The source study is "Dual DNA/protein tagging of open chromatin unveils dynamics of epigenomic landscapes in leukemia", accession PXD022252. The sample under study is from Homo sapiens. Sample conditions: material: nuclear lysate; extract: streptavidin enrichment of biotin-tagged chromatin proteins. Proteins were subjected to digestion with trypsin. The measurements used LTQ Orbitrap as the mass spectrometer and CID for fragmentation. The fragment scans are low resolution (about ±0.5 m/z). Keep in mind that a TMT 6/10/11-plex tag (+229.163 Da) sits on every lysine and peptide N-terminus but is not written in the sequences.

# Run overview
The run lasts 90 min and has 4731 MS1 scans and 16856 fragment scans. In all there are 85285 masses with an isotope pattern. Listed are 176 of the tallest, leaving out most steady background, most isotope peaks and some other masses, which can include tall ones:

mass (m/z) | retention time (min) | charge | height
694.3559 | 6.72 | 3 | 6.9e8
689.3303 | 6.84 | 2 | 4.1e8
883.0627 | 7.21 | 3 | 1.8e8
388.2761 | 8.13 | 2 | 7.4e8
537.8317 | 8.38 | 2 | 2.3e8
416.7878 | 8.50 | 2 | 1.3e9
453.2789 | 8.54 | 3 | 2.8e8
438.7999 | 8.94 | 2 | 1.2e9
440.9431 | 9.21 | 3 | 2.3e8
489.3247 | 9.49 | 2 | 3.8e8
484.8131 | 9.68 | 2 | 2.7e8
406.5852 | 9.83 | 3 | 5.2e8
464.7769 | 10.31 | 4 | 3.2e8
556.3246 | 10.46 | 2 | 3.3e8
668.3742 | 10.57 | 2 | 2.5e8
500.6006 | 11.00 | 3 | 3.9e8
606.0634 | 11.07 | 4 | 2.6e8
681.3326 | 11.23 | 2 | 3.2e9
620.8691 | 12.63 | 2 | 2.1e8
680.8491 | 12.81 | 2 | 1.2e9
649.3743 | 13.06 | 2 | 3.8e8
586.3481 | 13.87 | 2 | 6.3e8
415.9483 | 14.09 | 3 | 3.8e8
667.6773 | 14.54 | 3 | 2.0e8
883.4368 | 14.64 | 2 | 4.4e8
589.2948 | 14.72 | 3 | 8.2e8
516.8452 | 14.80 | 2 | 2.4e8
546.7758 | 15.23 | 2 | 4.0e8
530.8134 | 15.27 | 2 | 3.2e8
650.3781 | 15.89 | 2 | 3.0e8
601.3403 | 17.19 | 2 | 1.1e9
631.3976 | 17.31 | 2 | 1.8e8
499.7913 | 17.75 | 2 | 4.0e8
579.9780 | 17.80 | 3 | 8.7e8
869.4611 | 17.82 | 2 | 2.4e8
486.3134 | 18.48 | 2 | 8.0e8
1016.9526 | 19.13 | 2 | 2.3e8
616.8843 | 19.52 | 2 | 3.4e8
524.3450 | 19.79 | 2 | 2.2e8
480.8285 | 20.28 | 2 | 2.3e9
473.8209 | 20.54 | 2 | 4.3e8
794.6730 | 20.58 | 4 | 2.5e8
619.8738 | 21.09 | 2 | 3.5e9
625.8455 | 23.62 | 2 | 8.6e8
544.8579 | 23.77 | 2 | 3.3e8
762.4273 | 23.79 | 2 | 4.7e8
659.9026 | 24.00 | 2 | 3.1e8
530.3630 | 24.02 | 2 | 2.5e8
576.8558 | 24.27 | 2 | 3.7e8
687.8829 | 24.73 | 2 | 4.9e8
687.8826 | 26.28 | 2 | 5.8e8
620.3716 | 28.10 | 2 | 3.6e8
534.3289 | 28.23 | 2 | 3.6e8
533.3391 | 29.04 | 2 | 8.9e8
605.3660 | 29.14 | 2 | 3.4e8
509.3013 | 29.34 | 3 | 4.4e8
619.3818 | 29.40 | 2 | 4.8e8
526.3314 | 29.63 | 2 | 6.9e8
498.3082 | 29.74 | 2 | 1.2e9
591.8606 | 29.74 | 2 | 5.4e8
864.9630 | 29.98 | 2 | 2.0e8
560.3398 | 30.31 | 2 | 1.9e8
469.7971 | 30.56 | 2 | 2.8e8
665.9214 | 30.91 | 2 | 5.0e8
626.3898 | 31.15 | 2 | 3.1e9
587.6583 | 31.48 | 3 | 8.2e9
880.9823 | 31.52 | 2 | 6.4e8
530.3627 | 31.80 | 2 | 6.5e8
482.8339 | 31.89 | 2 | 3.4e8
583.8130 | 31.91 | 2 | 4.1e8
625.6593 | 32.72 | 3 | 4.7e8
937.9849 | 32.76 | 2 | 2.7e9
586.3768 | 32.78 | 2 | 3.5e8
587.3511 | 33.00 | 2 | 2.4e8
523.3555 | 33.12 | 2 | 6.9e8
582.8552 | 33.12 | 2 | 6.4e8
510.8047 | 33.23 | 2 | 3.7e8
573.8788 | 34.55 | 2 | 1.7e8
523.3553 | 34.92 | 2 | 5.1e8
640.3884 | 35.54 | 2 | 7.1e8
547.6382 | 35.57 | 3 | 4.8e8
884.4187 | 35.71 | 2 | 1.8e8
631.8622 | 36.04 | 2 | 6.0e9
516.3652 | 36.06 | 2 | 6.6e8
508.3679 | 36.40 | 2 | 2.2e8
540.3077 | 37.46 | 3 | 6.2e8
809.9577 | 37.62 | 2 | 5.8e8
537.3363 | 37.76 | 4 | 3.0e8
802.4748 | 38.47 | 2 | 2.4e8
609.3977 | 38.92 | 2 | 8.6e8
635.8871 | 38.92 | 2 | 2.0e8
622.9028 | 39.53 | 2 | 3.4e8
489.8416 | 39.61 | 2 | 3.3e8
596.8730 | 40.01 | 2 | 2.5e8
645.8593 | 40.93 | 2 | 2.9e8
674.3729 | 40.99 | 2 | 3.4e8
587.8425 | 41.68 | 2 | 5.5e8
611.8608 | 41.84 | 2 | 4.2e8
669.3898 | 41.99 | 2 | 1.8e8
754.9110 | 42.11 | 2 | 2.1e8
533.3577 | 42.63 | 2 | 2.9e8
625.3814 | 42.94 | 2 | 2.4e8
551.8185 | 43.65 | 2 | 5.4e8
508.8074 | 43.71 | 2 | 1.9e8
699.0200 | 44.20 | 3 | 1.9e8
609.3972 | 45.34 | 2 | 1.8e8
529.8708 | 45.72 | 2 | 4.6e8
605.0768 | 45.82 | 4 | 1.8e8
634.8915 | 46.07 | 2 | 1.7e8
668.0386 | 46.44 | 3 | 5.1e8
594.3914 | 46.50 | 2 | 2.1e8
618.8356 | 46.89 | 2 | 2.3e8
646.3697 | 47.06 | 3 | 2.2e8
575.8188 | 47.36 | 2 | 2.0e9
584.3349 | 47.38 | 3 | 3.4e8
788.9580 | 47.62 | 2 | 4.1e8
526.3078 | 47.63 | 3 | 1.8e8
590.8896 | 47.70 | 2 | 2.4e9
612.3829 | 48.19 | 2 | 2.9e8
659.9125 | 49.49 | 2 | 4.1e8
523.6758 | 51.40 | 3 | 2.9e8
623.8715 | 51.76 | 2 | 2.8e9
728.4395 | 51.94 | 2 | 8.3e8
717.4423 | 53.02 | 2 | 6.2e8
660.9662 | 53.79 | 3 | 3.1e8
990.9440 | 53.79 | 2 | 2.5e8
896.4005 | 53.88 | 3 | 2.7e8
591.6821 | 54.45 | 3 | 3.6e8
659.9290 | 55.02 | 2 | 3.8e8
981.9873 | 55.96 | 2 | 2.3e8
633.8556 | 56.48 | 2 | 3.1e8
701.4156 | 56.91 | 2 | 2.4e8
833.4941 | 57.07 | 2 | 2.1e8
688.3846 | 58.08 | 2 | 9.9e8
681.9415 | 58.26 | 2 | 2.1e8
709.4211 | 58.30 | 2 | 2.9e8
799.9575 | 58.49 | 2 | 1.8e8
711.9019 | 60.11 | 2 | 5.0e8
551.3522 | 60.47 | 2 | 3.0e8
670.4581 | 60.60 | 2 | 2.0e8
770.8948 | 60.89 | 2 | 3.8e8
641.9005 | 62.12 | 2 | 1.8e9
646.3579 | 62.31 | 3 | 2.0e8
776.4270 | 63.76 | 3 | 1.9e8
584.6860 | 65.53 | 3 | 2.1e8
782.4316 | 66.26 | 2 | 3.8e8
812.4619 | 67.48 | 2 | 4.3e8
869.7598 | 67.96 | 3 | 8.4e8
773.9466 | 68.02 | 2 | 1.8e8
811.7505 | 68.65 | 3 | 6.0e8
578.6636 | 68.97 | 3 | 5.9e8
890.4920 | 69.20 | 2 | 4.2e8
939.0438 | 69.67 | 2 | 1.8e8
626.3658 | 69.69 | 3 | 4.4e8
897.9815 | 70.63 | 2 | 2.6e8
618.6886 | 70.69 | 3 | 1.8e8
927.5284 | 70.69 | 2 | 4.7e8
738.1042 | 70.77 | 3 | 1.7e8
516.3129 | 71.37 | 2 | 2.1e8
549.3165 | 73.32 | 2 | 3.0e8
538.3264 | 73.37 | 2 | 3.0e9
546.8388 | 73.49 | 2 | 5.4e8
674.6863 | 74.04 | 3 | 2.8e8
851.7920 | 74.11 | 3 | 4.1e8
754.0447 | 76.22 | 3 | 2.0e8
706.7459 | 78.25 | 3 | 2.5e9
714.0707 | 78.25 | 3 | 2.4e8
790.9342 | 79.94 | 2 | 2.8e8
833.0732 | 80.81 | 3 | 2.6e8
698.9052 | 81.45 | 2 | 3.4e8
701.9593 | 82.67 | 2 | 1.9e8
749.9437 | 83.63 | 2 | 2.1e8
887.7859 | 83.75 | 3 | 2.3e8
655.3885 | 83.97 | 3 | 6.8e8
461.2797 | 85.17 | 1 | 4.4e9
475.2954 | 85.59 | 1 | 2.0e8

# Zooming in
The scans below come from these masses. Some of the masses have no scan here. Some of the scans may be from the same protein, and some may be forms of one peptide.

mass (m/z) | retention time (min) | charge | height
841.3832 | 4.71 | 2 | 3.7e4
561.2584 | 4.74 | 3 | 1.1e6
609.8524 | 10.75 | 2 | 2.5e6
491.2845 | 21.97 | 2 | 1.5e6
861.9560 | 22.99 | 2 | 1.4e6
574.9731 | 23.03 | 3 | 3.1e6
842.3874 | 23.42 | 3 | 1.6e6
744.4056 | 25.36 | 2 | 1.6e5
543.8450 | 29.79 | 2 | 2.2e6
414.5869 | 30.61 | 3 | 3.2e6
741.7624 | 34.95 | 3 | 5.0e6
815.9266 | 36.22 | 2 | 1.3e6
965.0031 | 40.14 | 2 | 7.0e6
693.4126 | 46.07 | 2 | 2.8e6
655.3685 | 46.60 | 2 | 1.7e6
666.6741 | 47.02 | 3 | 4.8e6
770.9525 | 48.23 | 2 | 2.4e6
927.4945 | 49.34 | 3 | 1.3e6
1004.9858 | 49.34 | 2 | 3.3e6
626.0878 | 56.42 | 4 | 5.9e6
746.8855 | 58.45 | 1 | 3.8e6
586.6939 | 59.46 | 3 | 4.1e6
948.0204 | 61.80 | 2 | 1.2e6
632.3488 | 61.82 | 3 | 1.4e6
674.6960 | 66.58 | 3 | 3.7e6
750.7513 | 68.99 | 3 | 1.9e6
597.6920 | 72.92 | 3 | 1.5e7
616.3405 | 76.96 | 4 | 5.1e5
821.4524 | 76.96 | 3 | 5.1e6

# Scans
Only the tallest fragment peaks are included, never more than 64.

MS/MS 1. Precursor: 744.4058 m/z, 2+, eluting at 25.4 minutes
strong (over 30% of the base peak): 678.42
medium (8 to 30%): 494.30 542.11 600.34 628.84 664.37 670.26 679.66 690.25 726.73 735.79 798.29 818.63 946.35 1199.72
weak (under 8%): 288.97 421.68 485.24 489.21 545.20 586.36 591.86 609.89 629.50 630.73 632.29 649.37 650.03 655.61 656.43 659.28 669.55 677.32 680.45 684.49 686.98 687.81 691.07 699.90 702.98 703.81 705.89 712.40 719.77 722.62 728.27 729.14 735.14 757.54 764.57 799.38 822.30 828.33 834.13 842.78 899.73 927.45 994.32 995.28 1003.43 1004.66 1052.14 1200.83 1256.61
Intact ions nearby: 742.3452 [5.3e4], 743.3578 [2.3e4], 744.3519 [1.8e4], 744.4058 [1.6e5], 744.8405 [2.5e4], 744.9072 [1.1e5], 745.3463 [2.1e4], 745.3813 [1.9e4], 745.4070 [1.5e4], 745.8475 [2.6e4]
Annotated peaks: 288.97 is y3 +GVN, 485.24 is y5 +PV, 542.11 is y6 +G, 670.26 is y7 +Q, 798.29 is y8 +Q, 994.32 is y10 +PV, 494.30 is b2 +YT, 690.25 is b4 +PV, 818.63 is b5 +Q, 946.35 is b6 +Q, 1003.43 is b7 +G, 1199.72 is b9 +PV, 1256.61 is b10 +G, 691.07 is b4 iso1, 799.38 is y8 iso1, 995.28 is y10 iso1, 1200.83 is b9 iso1
Assignment: YTPVQQGPVGVN (0.99)

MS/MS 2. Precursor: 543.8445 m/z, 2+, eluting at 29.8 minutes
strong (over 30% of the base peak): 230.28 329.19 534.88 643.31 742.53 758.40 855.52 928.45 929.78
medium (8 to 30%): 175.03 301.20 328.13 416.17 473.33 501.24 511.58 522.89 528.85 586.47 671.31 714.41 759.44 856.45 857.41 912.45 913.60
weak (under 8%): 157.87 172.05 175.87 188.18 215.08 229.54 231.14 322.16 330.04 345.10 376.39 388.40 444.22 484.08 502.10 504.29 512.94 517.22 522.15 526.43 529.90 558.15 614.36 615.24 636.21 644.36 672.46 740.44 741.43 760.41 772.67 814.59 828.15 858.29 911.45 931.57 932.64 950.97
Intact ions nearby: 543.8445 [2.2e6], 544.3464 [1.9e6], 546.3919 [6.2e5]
Annotated peaks: 175.03 is y1 +R, 345.10 is y3 +IG, 444.22 is y4 +V, 501.24 is y5 +G, 614.36 is y6 +L, 671.31 is y7 +G, 758.40 is y8 +S, 329.19 is b1 +V, 416.17 is b2 +S, 473.33 is b3 +G, 643.31 is b5 +LG, 742.53 is b6 +V, 855.52 is b7 +I, 912.45 is b8 +G, 215.08 is y2-NH3, 328.13 is y3-NH3, 740.44 is y8-H2O, 301.20 is a1, 714.41 is a6, 534.88 is p-H2O++, 502.10 is y5 iso1, 615.24 is y6 iso1, 644.36 is b5 iso1, 672.46 is y7 iso1, 759.44 is y8 iso1, 856.45 is b7 iso1, 913.60 is b8 iso1
Assignment: VSGLGVIGR (0.99)

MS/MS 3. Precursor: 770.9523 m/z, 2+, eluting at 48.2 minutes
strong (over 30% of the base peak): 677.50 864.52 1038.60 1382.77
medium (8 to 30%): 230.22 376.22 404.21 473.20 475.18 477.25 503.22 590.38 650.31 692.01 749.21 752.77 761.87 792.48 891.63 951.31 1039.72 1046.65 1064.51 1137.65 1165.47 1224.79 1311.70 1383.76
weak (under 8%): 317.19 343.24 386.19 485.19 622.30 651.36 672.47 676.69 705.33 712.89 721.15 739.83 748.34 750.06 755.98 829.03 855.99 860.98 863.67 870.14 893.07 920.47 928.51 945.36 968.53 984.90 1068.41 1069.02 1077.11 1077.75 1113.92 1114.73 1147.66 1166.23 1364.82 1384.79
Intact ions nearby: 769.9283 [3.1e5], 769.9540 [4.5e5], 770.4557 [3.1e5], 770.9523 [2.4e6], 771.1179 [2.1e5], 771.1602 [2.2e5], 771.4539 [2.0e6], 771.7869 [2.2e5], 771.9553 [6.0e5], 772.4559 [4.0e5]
Annotated peaks: 477.25 is y2 +TK, 590.38 is y3 +L, 677.50 is y4 +S, 792.48 is y5 +D, 891.63 is y6 +V, 1038.60 is y7 +F, 1137.65 is y8 +V, 1224.79 is y9 +S, 317.19 is b1 +S, 404.21 is b2 +S, 503.22 is b3 +V, 650.31 is b4 +F, 864.52 is b6 +VD, 1064.51 is b8 +SL, 1165.47 is b9 +T, 386.19 is b2-H2O, 485.19 is b3-H2O, 1046.65 is b8-H2O, 1147.66 is b9-H2O, 475.18 is a3, 622.30 is a4, 376.22 is y1 or a2, 761.87 is p-H2O++, 651.36 is b4 iso1, 1039.72 is y7 iso1
Assignment: SSVFVDSLTK (0.99)

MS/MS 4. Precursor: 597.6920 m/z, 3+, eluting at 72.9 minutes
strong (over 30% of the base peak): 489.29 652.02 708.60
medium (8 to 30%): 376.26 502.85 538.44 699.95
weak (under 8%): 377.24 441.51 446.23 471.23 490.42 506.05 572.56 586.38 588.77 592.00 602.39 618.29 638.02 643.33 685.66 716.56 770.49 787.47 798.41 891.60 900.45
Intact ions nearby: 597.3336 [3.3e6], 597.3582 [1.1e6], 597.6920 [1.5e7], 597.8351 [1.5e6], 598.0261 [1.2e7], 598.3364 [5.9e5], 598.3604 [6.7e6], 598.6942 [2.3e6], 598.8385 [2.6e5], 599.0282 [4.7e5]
Annotated peaks: 376.26 is y1 +K, 489.29 is y2 +L, 716.56 is y4 +NL, 618.29 is b4, 891.60 is b7 +SAD, 502.85 is b8++ +L, 538.44 is b9++ +A, 652.02 is b11++ +NL, 708.60 is b12++ +L, 586.38 is b10-H2O++, 377.24 is y1 iso1, 490.42 is y2 iso1
Assignment: TSTVSADLANLLK (0.99)

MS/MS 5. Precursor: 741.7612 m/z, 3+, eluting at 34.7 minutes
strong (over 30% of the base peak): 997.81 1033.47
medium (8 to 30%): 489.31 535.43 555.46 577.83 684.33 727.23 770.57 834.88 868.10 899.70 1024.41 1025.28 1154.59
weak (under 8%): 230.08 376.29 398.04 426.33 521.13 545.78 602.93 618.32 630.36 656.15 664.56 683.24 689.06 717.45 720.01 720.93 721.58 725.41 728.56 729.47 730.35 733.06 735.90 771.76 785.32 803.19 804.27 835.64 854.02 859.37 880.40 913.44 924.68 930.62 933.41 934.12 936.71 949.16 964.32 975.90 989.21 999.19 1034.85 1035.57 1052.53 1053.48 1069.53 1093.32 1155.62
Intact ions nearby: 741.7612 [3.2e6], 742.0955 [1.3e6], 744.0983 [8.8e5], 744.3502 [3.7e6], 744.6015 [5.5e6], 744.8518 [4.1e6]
Annotated peaks: 376.29 is y1 +K, 489.31 is y2 +I, 618.32 is y3 +E, 1154.59 is y8, 577.83 is y8++, 720.01 is y10++ +QR, 770.57 is y11++ +T, 834.88 is y12++ +E, 899.70 is y13++ +E, 949.16 is y14++ +V, 426.33 is b2 +PV, 555.46 is b3 +E, 684.33 is b4 +E, 785.32 is b5 +T, 913.44 is b6 +Q, 1069.53 is b7 +R, 535.43 is b7++, 868.10 is b13++, 1052.53 is b7-NH3, 1155.62 is y8 iso1
Assignment: PVEETQRPPTLQEIK (0.99)

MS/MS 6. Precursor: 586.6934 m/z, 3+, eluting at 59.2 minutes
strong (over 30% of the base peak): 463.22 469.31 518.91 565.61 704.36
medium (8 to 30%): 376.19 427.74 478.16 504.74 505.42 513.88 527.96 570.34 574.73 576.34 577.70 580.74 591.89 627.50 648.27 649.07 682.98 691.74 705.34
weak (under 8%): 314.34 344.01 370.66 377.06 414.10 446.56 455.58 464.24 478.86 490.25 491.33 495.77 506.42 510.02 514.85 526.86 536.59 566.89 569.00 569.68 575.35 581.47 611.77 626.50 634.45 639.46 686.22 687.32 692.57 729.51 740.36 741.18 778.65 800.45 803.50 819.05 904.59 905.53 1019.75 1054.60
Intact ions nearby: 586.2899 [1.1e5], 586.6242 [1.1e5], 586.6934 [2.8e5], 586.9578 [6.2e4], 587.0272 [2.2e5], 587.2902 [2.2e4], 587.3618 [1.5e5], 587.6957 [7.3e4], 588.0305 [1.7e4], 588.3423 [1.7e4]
Annotated peaks: 376.19 is y1 +K, 463.22 is y2 +S, 576.34 is y3 +L, 704.36 is y4 +Q, 803.50 is y5 +V, 904.59 is y6 +T, 490.25 is b2 +FL, 740.36 is b4 +HL, 370.66 is b4++, 427.74 is b5++ +N, 478.16 is b6++ +T, 1054.60 is b7 +V, 527.96 is b7++, 591.89 is b8++ +Q, 648.27 is b9++ +L, 687.32 is y4-NH3, 469.31 is b6-H2O++, 518.91 is b7-H2O++, 682.98 is b10-H2O++ or y10-NH3++, 691.74 is b10++ or y10++, 580.74 is p-H2O+++, 464.24 is y2 iso1, 705.34 is y4 iso1, 741.18 is b4 iso1
Assignment: FLHLNTVQLSK (0.99)

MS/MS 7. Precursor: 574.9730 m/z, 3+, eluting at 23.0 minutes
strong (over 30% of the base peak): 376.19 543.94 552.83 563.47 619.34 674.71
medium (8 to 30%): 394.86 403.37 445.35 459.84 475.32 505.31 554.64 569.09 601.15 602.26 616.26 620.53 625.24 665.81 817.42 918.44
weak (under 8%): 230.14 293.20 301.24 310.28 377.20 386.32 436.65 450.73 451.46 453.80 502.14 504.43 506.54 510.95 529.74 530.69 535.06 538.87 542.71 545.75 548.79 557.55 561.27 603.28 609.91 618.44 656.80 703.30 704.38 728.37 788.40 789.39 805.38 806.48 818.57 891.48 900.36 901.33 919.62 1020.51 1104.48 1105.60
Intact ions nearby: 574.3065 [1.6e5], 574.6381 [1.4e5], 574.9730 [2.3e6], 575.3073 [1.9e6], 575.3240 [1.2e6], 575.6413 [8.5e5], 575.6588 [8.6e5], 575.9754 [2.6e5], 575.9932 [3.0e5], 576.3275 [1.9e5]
Annotated peaks: 376.19 is y1 +K, 505.31 is y2 +E, 619.34 is y3 +N, 310.28 is y3++, 805.38 is y4 +W, 403.37 is y4++, 453.80 is y5++ +T, 1020.51 is y6 +N, 510.95 is y6++, 554.64 is y7++ +S, 616.26 is b4, 703.30 is b5 +S, 817.42 is b6 +N, 918.44 is b7 +T, 459.84 is b7++, 1104.48 is b8 +W, 552.83 is b8++, 609.91 is b9++ +N, 674.71 is b10++ +E, 788.40 is y4-NH3, 450.73 is b7-H2O++, 543.94 is b8-H2O++, 475.32 is a3, 665.81 is b10-H2O++ or b10-NH3++, 569.09 is p-H2O+++, 377.20 is y1 iso1, 620.53 is y3 iso1, 704.38 is b5 iso1, 789.39 is y4-NH3 iso1, 806.48 is y4 iso1, 818.57 is b6 iso1, 919.62 is b7 iso1, 1105.60 is b8 iso1
Assignment: EGSLSNTWNEK (0.99)

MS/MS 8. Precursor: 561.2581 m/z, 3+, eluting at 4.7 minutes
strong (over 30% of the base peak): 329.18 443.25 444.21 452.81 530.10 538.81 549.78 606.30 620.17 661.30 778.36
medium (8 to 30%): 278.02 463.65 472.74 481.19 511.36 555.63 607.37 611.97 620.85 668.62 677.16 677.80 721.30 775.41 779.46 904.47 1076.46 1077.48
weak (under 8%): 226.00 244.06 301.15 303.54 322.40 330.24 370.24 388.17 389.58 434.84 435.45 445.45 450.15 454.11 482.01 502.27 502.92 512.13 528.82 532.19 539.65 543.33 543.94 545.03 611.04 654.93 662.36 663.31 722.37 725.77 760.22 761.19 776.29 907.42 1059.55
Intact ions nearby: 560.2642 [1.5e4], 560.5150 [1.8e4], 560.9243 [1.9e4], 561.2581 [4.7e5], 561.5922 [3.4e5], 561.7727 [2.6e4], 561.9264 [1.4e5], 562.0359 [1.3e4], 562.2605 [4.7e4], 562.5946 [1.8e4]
Annotated peaks: 329.18 is y3 +PGR, 443.25 is y4 +N, 606.30 is y5 +Y, 721.30 is y6 +D, 778.36 is y7 +G, 389.58 is y7++, 907.42 is y8 +E, 454.11 is y8++, 511.36 is y9++ +N, 301.15 is b1 +A, 532.19 is b4 +SGS, 661.30 is b5 +E, 775.41 is b6 +N, 904.47 is b7 +E, 452.81 is b7++, 481.19 is b8++ +G, 1076.46 is b9 +D, 538.81 is b9++, 620.17 is b10++ +Y, 677.16 is b11++ +N, 725.77 is b12++ +P, 370.24 is b2-H2O, 555.63 is p-H2O+++, 607.37 is y5 iso1, 662.36 is b5 iso1, 722.37 is y6 iso1, 776.29 is b6 iso1, 779.46 is y7 iso1, 1077.48 is b9 iso1
Assignment: ASGSENEGDYNPGR (0.99)

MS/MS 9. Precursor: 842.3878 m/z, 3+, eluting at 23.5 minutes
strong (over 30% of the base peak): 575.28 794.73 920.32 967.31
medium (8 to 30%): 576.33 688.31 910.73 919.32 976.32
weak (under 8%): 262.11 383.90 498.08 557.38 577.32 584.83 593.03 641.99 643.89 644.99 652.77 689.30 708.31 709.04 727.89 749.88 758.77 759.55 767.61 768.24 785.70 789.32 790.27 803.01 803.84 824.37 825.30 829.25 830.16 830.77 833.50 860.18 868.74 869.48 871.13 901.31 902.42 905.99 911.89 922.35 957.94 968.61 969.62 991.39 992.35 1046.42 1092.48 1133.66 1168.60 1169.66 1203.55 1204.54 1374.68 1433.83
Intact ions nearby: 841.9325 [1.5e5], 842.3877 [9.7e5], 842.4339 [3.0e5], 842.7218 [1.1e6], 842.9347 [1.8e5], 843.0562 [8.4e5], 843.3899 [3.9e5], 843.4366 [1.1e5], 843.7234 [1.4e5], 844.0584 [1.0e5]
Annotated peaks: 262.11 is y2 +SR, 575.28 is y5 +PSE, 688.31 is y6 +L, 789.32 is y7 +T, 920.32 is y8 +M, 991.39 is y9 +A, 868.74 is b15++, 919.32 is b16++ +T, 976.32 is b17++ +L, 902.42 is y8-H2O, 643.89 is b11-H2O++, 708.31 is b12-H2O++, 758.77 is b13-H2O++, 794.73 is b14-H2O++, 910.73 is b16-H2O++, 967.31 is b17-H2O++, 576.33 is y5 iso1, 689.30 is y6 iso1
Assignment: DDGPSQSESATETAMTLPSESR (0.90)

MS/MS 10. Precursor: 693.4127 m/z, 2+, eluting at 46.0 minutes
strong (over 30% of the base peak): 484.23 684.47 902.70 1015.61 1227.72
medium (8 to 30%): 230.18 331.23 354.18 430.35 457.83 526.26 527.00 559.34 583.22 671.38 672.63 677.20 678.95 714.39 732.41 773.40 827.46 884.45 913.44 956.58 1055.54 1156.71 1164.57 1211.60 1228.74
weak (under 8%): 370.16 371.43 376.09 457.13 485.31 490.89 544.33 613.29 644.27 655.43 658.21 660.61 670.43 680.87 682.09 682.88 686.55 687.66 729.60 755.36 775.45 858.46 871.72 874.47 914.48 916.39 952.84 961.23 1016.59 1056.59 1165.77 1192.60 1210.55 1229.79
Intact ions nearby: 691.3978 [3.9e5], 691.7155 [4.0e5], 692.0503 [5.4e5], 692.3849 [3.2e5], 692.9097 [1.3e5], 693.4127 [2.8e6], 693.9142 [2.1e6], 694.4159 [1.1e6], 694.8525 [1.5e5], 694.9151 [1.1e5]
Annotated peaks: 371.43 is y3 +PVR, 484.23 is y4 +L, 613.29 is y5 +E, 714.39 is y6 +T, 827.46 is y7 +I, 956.58 is y8 +E, 1055.54 is y9 +V, 331.23 is b1 +T, 430.35 is b2 +V, 559.34 is b3 +E, 672.63 is b4 +I, 773.40 is b5 +T, 902.70 is b6 +E, 1015.61 is b7 +L, 1211.60 is b9 +PV, 354.18 is y3-NH3, 755.36 is b5-H2O, 884.45 is b6-H2O, 874.47 is a6, 684.47 is p-H2O++, 485.31 is y4 iso1, 1016.59 is b7 iso1, 1056.59 is y9 iso1
Assignment: TVEITELPVR (0.99)

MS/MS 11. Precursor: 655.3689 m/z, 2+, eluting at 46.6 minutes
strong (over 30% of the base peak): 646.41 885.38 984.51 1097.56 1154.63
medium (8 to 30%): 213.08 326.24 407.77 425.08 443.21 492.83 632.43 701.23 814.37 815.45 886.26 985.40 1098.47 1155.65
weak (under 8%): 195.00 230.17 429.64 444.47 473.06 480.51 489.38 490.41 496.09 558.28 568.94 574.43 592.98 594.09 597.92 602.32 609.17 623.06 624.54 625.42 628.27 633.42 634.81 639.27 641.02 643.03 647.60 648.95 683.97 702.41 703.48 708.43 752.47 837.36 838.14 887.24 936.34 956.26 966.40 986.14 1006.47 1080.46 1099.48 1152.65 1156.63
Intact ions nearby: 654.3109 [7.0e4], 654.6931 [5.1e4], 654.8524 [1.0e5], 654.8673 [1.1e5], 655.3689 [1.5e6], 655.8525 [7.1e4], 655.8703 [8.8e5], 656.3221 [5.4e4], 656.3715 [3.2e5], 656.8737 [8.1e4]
Annotated peaks: 213.08 is y2 +GH, 326.24 is y3 +L, 425.08 is y4 +V, 496.09 is y5 +A, 609.17 is y6 +L, 708.43 is y7 +V, 837.36 is y8 +E, 473.06 is b2 +NE, 602.32 is b3 +E, 701.23 is b4 +V, 814.37 is b5 +L, 885.38 is b6 +A, 984.51 is b7 +V, 1097.56 is b8 +L, 1154.63 is b9 +G, 195.00 is y2-H2O, 1080.46 is b8-NH3, 646.41 is p-H2O++, 702.41 is b4 iso1, 815.45 is b5 iso1, 886.26 is b6 iso1, 985.40 is b7 iso1, 1098.47 is b8 iso1, 1155.65 is b9 iso1
Assignment: NEEVLAVLGH (0.99)

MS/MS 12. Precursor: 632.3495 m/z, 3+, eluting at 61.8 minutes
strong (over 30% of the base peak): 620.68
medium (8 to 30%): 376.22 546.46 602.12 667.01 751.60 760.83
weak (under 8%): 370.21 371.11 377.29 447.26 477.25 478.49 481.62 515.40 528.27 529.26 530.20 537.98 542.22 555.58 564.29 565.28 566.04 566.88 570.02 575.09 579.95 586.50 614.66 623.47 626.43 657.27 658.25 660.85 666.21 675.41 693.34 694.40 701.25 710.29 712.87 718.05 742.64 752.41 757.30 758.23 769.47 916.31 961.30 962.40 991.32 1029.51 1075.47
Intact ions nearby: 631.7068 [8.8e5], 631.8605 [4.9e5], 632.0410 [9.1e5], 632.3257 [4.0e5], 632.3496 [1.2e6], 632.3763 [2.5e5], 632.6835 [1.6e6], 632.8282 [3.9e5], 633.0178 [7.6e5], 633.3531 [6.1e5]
Annotated peaks: 376.22 is y1 +K, 477.25 is y2 +T, 564.29 is y3 +S, 693.34 is y4 +E, 658.25 is b3 +EWL, 757.30 is b4 +V, 537.98 is b7++ +GM(ox)L, 602.12 is b9++ +GA, 666.21 is b10++ +E, 760.83 is b12++ +ST, 667.01 is y11-H2O++, 751.60 is b12-H2O++, 377.29 is y1 iso1, 565.28 is y3 iso1
Assignment: EWLVGM(ox)LGAESTK (0.99)

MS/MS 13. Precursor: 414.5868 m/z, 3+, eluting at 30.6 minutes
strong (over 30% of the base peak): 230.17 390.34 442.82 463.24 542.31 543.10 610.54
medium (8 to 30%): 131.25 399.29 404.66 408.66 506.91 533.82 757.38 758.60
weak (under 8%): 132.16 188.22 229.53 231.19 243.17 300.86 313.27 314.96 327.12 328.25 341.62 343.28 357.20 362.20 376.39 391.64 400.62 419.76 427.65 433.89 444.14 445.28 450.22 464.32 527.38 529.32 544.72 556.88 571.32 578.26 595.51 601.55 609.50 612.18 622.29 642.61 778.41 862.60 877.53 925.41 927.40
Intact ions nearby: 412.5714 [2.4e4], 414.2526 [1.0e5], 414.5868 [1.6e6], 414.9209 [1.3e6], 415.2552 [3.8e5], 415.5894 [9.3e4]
Annotated peaks: 376.39 is y1 +K, 463.24 is y2 +S, 300.86 is y3++ +D(na), 357.20 is y4++ +I, 450.22 is y6++ +VS, 343.28 is b1 +L, 529.32 is b3 +VS, 390.34 is b5++ +ID(na), 433.89 is b6++ +S, 408.66 is p-H2O+++, 464.32 is y2 iso1
Assignment: LVSIDSK and a sodium ion in place of a proton (+21.982 Da), position not fixed by the fragments (0.90)

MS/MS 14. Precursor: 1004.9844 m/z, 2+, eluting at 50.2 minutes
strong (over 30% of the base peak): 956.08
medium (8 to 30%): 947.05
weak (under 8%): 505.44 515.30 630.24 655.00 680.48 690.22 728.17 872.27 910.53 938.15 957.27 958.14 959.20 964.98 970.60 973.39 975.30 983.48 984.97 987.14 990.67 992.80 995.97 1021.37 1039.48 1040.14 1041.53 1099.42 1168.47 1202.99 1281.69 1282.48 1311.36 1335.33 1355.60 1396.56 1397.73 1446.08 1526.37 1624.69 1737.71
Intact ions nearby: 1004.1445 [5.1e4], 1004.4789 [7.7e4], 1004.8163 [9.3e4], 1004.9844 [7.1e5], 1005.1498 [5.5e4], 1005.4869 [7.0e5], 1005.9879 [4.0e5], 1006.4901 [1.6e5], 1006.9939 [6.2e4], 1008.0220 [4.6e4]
Annotated peaks: 680.48 is y6, 910.53 is y8 +TE, 1039.48 is y9 +E, 1281.69 is y11 +LE, 1396.56 is y12 +D, 728.17 is b4, 1099.42 is b7 +LEE, 1624.69 is b12, 515.30 is b3-H3PO4, 630.24 is b4-H3PO4, 872.27 is b6-H3PO4, 956.08 is p-H3PO4++, 995.97 is p-H2O++, 1397.73 is y12 iso1
Assignment: SES(ph)DLEETEPVVIPR (0.55) or S(ph)ESDLEETEPVVIPR (0.40)
The peaks do not settle the modification site.

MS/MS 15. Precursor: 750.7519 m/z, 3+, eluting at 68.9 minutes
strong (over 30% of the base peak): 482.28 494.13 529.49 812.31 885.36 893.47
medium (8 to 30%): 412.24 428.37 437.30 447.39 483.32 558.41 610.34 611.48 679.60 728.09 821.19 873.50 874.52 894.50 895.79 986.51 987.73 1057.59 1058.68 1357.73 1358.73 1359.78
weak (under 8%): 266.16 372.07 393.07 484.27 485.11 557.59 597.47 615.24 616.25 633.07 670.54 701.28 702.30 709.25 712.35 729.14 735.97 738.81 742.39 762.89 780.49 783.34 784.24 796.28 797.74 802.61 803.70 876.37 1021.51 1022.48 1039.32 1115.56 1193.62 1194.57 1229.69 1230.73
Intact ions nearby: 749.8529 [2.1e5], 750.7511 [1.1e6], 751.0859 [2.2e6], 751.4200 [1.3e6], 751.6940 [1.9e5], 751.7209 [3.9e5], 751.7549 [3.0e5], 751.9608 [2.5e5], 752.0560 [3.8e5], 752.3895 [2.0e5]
Annotated peaks: 482.28 is y4, 610.34 is y5 +Q, 893.47 is y8 +PSV, 447.39 is y8++, 1021.51 is y9 +Q, 1193.62 is y11 +GD, 597.47 is y11++, 633.07 is y12++ +A, 701.28 is b4, 873.50 is b6 +TA, 437.30 is b6++, 986.51 is b7 +L, 1057.59 is b8 +A, 529.49 is b8++, 1229.69 is b10 +GD, 615.24 is b10++, 1357.73 is b11 +Q, 679.60 is b11++, 728.09 is b12++ +P, 821.19 is b14++ +SV, 885.36 is b15++ +Q, 670.54 is b11-H2O++, 812.31 is b14-H2O++, 483.32 is y4 iso1, 611.48 is y5 iso1, 874.52 is b6 iso1, 894.50 is y8 iso1, 1058.68 is b8 iso1, 1194.57 is y11 iso1, 1230.73 is b10 iso1, 1358.73 is b11 iso1
Assignment: PFQVTALAGDQPSVQPPLR (0.99)

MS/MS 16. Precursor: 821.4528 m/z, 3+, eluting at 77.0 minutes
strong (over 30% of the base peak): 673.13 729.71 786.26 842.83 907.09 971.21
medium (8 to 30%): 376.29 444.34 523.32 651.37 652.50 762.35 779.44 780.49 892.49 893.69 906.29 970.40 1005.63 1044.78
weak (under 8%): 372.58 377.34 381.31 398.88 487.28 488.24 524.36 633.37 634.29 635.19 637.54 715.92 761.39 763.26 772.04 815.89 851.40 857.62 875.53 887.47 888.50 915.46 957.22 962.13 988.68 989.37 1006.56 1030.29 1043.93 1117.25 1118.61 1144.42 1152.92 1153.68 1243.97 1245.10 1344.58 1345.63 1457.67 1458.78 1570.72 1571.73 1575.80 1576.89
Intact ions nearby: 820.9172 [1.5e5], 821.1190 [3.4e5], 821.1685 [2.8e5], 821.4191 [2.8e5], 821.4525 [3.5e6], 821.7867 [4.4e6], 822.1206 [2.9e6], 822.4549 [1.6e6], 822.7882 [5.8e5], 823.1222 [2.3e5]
Annotated peaks: 376.29 is y1 +K, 523.32 is y2 +F, 651.37 is y3 +Q, 779.44 is y4 +Q, 892.49 is y5 +L, 1005.63 is y6 +L, 1118.61 is y7 +L, 1575.80 is y12, 487.28 is b3 +AAD, 887.47 is b6 +RED, 444.34 is b6++, 1344.58 is b11, 673.13 is b11++, 1457.67 is b12 +L, 729.71 is b12++, 1570.72 is b13 +L, 786.26 is b13++, 842.83 is b14++ +L, 906.29 is b15++ +Q, 970.40 is b16++ +Q, 1043.93 is b17++ +F, 633.37 is y3-H2O, 761.39 is y4-H2O, 762.35 is y4-NH3, 875.53 is y5-NH3, 377.34 is y1 iso1, 524.36 is y2 iso1, 652.50 is y3 iso1, 763.26 is y4-NH3 iso1, 780.49 is y4 iso1, 888.50 is b6 iso1, 1006.56 is y6 iso1, 1345.63 is b11 iso1, 1458.78 is b12 iso1, 1571.73 is b13 iso1, 1576.89 is y12 iso1
Assignment: AADREDSPAMALLLQQFK (0.99)

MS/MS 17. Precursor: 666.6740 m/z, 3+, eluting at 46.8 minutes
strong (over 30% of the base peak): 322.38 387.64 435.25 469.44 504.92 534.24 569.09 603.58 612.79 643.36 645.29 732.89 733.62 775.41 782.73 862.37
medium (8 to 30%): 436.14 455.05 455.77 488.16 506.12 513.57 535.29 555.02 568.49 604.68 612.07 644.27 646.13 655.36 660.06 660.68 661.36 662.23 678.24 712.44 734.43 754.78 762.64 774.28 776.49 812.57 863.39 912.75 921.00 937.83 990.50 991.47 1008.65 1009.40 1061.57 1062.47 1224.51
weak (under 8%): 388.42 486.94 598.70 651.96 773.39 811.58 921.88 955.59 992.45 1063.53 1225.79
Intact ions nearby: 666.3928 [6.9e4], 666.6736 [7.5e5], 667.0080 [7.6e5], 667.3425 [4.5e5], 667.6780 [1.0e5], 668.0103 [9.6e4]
Annotated peaks: 435.25 is y3 +PYR, 534.24 is y4 +V, 662.23 is y5 +Q, 775.41 is y6 +L, 862.37 is y7 +S, 990.50 is y8 +Q, 1061.57 is y9 +A, 1224.51 is y10 +Y, 678.24 is y11++ +M, 811.58 is y13++ +EH, 643.36 is b3 +FEH, 322.38 is b3++, 774.28 is b4 +M, 387.64 is b4++, 469.44 is b5++ +Y, 504.92 is b6++ +A, 569.09 is b7++ +Q, 732.89 is b10++ +SLQ, 782.73 is b11++ +V, 912.75 is b13++ +PY, 486.94 is y8-H2O++, 488.16 is b2-H2O, 773.39 is b11-H2O++, 612.79 is y10++ or b8++, 436.14 is y3 iso1, 535.29 is y4 iso1, 644.27 is b3 iso1, 776.49 is y6 iso1, 863.39 is y7 iso1, 991.47 is y8 iso1, 1062.47 is y9 iso1
Assignment: FEHMYAQSLQVPYR (0.99)

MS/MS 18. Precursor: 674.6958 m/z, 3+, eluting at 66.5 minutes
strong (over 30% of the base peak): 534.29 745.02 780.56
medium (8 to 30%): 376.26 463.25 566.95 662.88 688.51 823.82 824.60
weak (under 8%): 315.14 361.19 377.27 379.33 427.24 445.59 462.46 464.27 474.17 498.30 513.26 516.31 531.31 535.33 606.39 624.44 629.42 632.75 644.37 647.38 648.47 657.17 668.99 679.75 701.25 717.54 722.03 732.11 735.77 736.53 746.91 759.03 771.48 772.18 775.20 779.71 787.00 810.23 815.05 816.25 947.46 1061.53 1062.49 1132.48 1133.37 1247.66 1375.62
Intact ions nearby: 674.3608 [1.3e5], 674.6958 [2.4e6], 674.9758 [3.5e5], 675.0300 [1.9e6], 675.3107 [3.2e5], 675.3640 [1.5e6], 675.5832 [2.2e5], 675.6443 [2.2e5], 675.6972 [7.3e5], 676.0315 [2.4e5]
Annotated peaks: 376.26 is y1 +K, 463.25 is y2 +S, 534.29 is y3 +A, 647.38 is y4 +L, 644.37 is b4, 947.46 is b7 +GDM, 1061.53 is b8 +N, 1132.48 is b9 +A, 566.95 is b9++, 624.44 is b10++ +D, 1375.62 is b11 +Q, 688.51 is b11++, 745.02 is b12++ +L, 780.56 is b13++ +A, 823.82 is b14++ +S, 516.31 is y3-H2O, 735.77 is b12-H2O++, 771.48 is b13-H2O++, 815.05 is b14-H2O++, 377.27 is y1 iso1, 464.27 is y2 iso1, 535.33 is y3 iso1, 648.47 is y4 iso1, 1062.49 is b8 iso1, 1133.37 is b9 iso1
Assignment: MLGLGDMNADQLASK (0.99)

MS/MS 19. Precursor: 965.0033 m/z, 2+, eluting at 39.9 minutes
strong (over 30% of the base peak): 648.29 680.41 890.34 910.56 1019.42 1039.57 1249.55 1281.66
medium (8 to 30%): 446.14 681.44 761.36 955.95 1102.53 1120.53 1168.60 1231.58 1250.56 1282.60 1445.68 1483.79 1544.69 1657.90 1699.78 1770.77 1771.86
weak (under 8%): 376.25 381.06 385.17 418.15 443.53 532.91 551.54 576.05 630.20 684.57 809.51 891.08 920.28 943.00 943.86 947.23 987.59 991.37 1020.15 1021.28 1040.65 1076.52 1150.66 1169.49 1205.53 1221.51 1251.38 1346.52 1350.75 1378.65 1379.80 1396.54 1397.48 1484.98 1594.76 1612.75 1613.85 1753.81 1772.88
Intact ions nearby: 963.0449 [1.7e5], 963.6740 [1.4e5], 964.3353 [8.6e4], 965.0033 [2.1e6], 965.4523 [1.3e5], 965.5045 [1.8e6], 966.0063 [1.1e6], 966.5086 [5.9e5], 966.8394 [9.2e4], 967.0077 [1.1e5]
Annotated peaks: 385.17 is y3 +IPR, 680.41 is y6 +PVV, 809.51 is y7 +E, 910.56 is y8 +T, 1039.57 is y9 +E, 1168.60 is y10 +E, 1281.66 is y11 +L, 1483.79 is y13 +SD, 1612.75 is y14 +E, 446.14 is b2 +SE, 648.29 is b4 +SD, 761.36 is b5 +L, 890.34 is b6 +E, 1019.42 is b7 +E, 1120.53 is b8 +T, 1249.55 is b9 +E, 1346.52 is b10 +P, 1445.68 is b11 +V, 1544.69 is b12 +V, 1657.90 is b13 +I, 1150.66 is y10-H2O, 1378.65 is y12-H2O, 1594.76 is y14-H2O, 630.20 is b4-H2O, 1102.53 is b8-H2O, 1231.58 is b9-H2O, 418.15 is a2, 991.37 is a7, 1221.51 is a9, 955.95 is p-H2O++, 681.44 is y6 iso1, 1040.65 is y9 iso1, 1169.49 is y10 iso1, 1250.56 is b9 iso1, 1282.60 is y11 iso1, 1379.80 is y12-H2O iso1, 1484.98 is y13 iso1, 1613.85 is y14 iso1
Assignment: SESDLEETEPVVIPR (0.99)

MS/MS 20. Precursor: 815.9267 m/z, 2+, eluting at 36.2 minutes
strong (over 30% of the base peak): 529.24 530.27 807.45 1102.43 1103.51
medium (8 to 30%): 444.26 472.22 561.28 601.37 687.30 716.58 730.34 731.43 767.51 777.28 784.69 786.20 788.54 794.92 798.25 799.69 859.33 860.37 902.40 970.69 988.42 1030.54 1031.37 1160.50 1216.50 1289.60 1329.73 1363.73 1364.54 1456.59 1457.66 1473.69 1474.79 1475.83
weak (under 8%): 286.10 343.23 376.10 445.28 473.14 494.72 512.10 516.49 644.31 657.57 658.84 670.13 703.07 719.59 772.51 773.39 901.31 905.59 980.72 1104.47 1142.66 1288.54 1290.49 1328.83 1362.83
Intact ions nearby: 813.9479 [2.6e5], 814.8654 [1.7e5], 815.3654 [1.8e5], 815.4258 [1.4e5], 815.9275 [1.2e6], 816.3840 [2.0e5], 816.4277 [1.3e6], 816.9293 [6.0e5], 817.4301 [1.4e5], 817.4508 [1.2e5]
Annotated peaks: 529.24 is y4, 644.31 is y5 +D, 772.51 is y6 +Q, 901.31 is y7 +E, 1030.54 is y8 +E, 1288.54 is y10 +EE, 343.23 is b1 +L, 472.22 is b2 +E, 601.37 is b3 +E, 730.34 is b4 +E, 859.33 is b5 +E, 1102.43 is b7 +QD, 1456.59 is b10 +ILQ, 286.10 is y2-NH3, 444.26 is a2, 473.14 is b2 iso1, 731.43 is b4 iso1, 860.37 is b5 iso1
Assignment: LEEEEQDILQR (0.99)

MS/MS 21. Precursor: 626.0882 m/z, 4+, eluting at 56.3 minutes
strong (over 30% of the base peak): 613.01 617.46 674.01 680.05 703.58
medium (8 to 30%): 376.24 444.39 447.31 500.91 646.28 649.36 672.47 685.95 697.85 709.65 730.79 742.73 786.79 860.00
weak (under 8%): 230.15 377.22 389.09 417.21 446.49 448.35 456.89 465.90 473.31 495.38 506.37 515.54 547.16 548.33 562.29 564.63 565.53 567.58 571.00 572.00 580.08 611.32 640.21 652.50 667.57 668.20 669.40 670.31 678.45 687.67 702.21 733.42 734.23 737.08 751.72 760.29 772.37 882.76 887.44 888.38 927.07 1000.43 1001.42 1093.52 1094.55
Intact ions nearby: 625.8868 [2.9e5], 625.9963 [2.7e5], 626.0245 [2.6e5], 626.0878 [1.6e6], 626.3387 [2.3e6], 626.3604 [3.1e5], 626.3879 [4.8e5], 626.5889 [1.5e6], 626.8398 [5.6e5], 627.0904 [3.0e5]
Annotated peaks: 376.24 is y1 +K, 447.31 is y2 +A, 548.33 is y3 +T, 649.36 is y4 +T, 417.21 is y6++ +IA, 547.16 is b3 +AMD, 772.37 is b5 +PQ, 887.44 is b6 +D, 444.39 is b6++, 1000.43 is b7 +L, 500.91 is b7++, 672.47 is b10++ +QNT, 786.79 is b12++ +EV, 927.07 is b15++ +PIA, 613.01 is b9-H2O++, 377.22 is y1 iso1, 448.35 is y2 iso1, 888.38 is b6 iso1, 1001.42 is b7 iso1
Assignment: AMDPQDLQNTEVPIATTAK (0.99)

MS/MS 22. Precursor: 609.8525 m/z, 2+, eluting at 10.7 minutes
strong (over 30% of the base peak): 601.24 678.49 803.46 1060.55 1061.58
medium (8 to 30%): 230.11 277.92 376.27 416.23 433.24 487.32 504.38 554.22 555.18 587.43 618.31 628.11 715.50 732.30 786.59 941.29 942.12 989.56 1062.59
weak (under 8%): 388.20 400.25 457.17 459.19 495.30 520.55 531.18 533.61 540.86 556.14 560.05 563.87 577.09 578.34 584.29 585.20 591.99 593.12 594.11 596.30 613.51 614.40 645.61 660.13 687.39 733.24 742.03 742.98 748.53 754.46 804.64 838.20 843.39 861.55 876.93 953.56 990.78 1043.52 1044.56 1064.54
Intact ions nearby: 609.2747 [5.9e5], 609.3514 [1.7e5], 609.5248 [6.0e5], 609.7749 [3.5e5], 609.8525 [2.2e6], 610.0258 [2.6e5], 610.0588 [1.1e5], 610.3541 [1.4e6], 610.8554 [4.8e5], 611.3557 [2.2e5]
Annotated peaks: 376.27 is y1 +K, 433.24 is y2 +G, 504.38 is y3 +A, 618.31 is y4 +N, 732.30 is y5 +N, 803.46 is y6 +A, 416.23 is b1 +W, 487.32 is b2 +A, 715.50 is b4 +NN, 786.59 is b5 +A, 843.39 is b6 +G, 584.29 is b3-NH3, 388.20 is a1, 459.19 is a2, 687.39 is a4, 733.24 is y5 iso1, 804.64 is y6 iso1
Assignment: WANNAGK (0.99)

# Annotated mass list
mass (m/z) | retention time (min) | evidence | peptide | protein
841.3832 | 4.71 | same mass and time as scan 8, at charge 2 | ASGSENEGDYNPGR | TOP2B
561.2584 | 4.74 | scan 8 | ASGSENEGDYNPGR | TOP2B
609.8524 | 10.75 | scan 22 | WANNAGK | MED14
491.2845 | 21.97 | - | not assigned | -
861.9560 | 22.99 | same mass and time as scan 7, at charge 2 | EGSLSNTWNEK | LIN9
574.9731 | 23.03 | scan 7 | EGSLSNTWNEK | LIN9
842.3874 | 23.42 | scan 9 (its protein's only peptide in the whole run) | DDGPSQSESATETAMTLPSESR | LRRC40 (rests on one peptide)
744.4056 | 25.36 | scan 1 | YTPVQQGPVGVN | FLNA
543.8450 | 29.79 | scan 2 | VSGLGVIGR | TOP2B
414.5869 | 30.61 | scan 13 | LVSIDSK and a sodium ion in place of a proton (+21.982 Da), position not fixed by the fragments | FLNA (or a close relative)
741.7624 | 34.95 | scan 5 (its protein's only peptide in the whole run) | PVEETQRPPTLQEIK | RASSF5 (rests on one peptide)
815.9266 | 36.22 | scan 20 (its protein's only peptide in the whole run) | LEEEEQDILQR | TRIM39 (rests on one peptide)
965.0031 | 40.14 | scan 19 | SESDLEETEPVVIPR | TOP2B
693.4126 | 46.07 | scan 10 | TVEITELPVR | TOP2B
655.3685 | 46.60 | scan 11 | NEEVLAVLGH | ZMPSTE24
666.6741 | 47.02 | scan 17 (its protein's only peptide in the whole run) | FEHMYAQSLQVPYR | ABCB1 (rests on one peptide)
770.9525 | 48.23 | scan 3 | SSVFVDSLTK | FLNA
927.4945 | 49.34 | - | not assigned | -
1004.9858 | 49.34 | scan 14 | SES(ph)DLEETEPVVIPR (site uncertain) | TOP2B
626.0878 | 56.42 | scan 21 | AMDPQDLQNTEVPIATTAK | RAB3GAP2
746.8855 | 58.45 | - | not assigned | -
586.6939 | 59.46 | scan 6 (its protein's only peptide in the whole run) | FLHLNTVQLSK | PIGG (rests on one peptide)
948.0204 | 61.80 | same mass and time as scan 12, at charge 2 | EWLVGM(ox)LGAESTK | TOP2B
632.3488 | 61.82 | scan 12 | EWLVGM(ox)LGAESTK | TOP2B
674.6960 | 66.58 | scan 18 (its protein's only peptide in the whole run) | MLGLGDMNADQLASK | GET3 (rests on one peptide)
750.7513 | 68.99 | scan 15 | PFQVTALAGDQPSVQPPLR | FLNA
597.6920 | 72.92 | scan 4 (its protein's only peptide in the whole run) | TSTVSADLANLLK | CABIN1 (rests on one peptide)
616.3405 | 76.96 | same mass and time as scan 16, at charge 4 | AADREDSPAMALLLQQFK | MED14
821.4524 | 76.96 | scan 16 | AADREDSPAMALLLQQFK | MED14

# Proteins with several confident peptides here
- Scans 1, 3, 13 and 15: 4 peptides of Filamin-A (FLNA, P21333). These scans cover residues 121-127, 937-948, 1735-1753 and 2531-2540 of its 2647 residues. 1 of the peptides could also come from a close relative.
- Scans 2, 8, 10, 12, 14 and 19: 5 peptides of DNA topoisomerase 2-beta (TOP2B, Q02880). These scans cover residues 491-499, 941-950, 1056-1068, 1342-1356 and 1549-1562 of its 1626 residues.
- Scans 16 and 22: 2 peptides of Mediator of RNA polymerase II transcription subunit 14 (MED14, O60244). These scans cover residues 105-111 and 575-592 of its 1454 residues.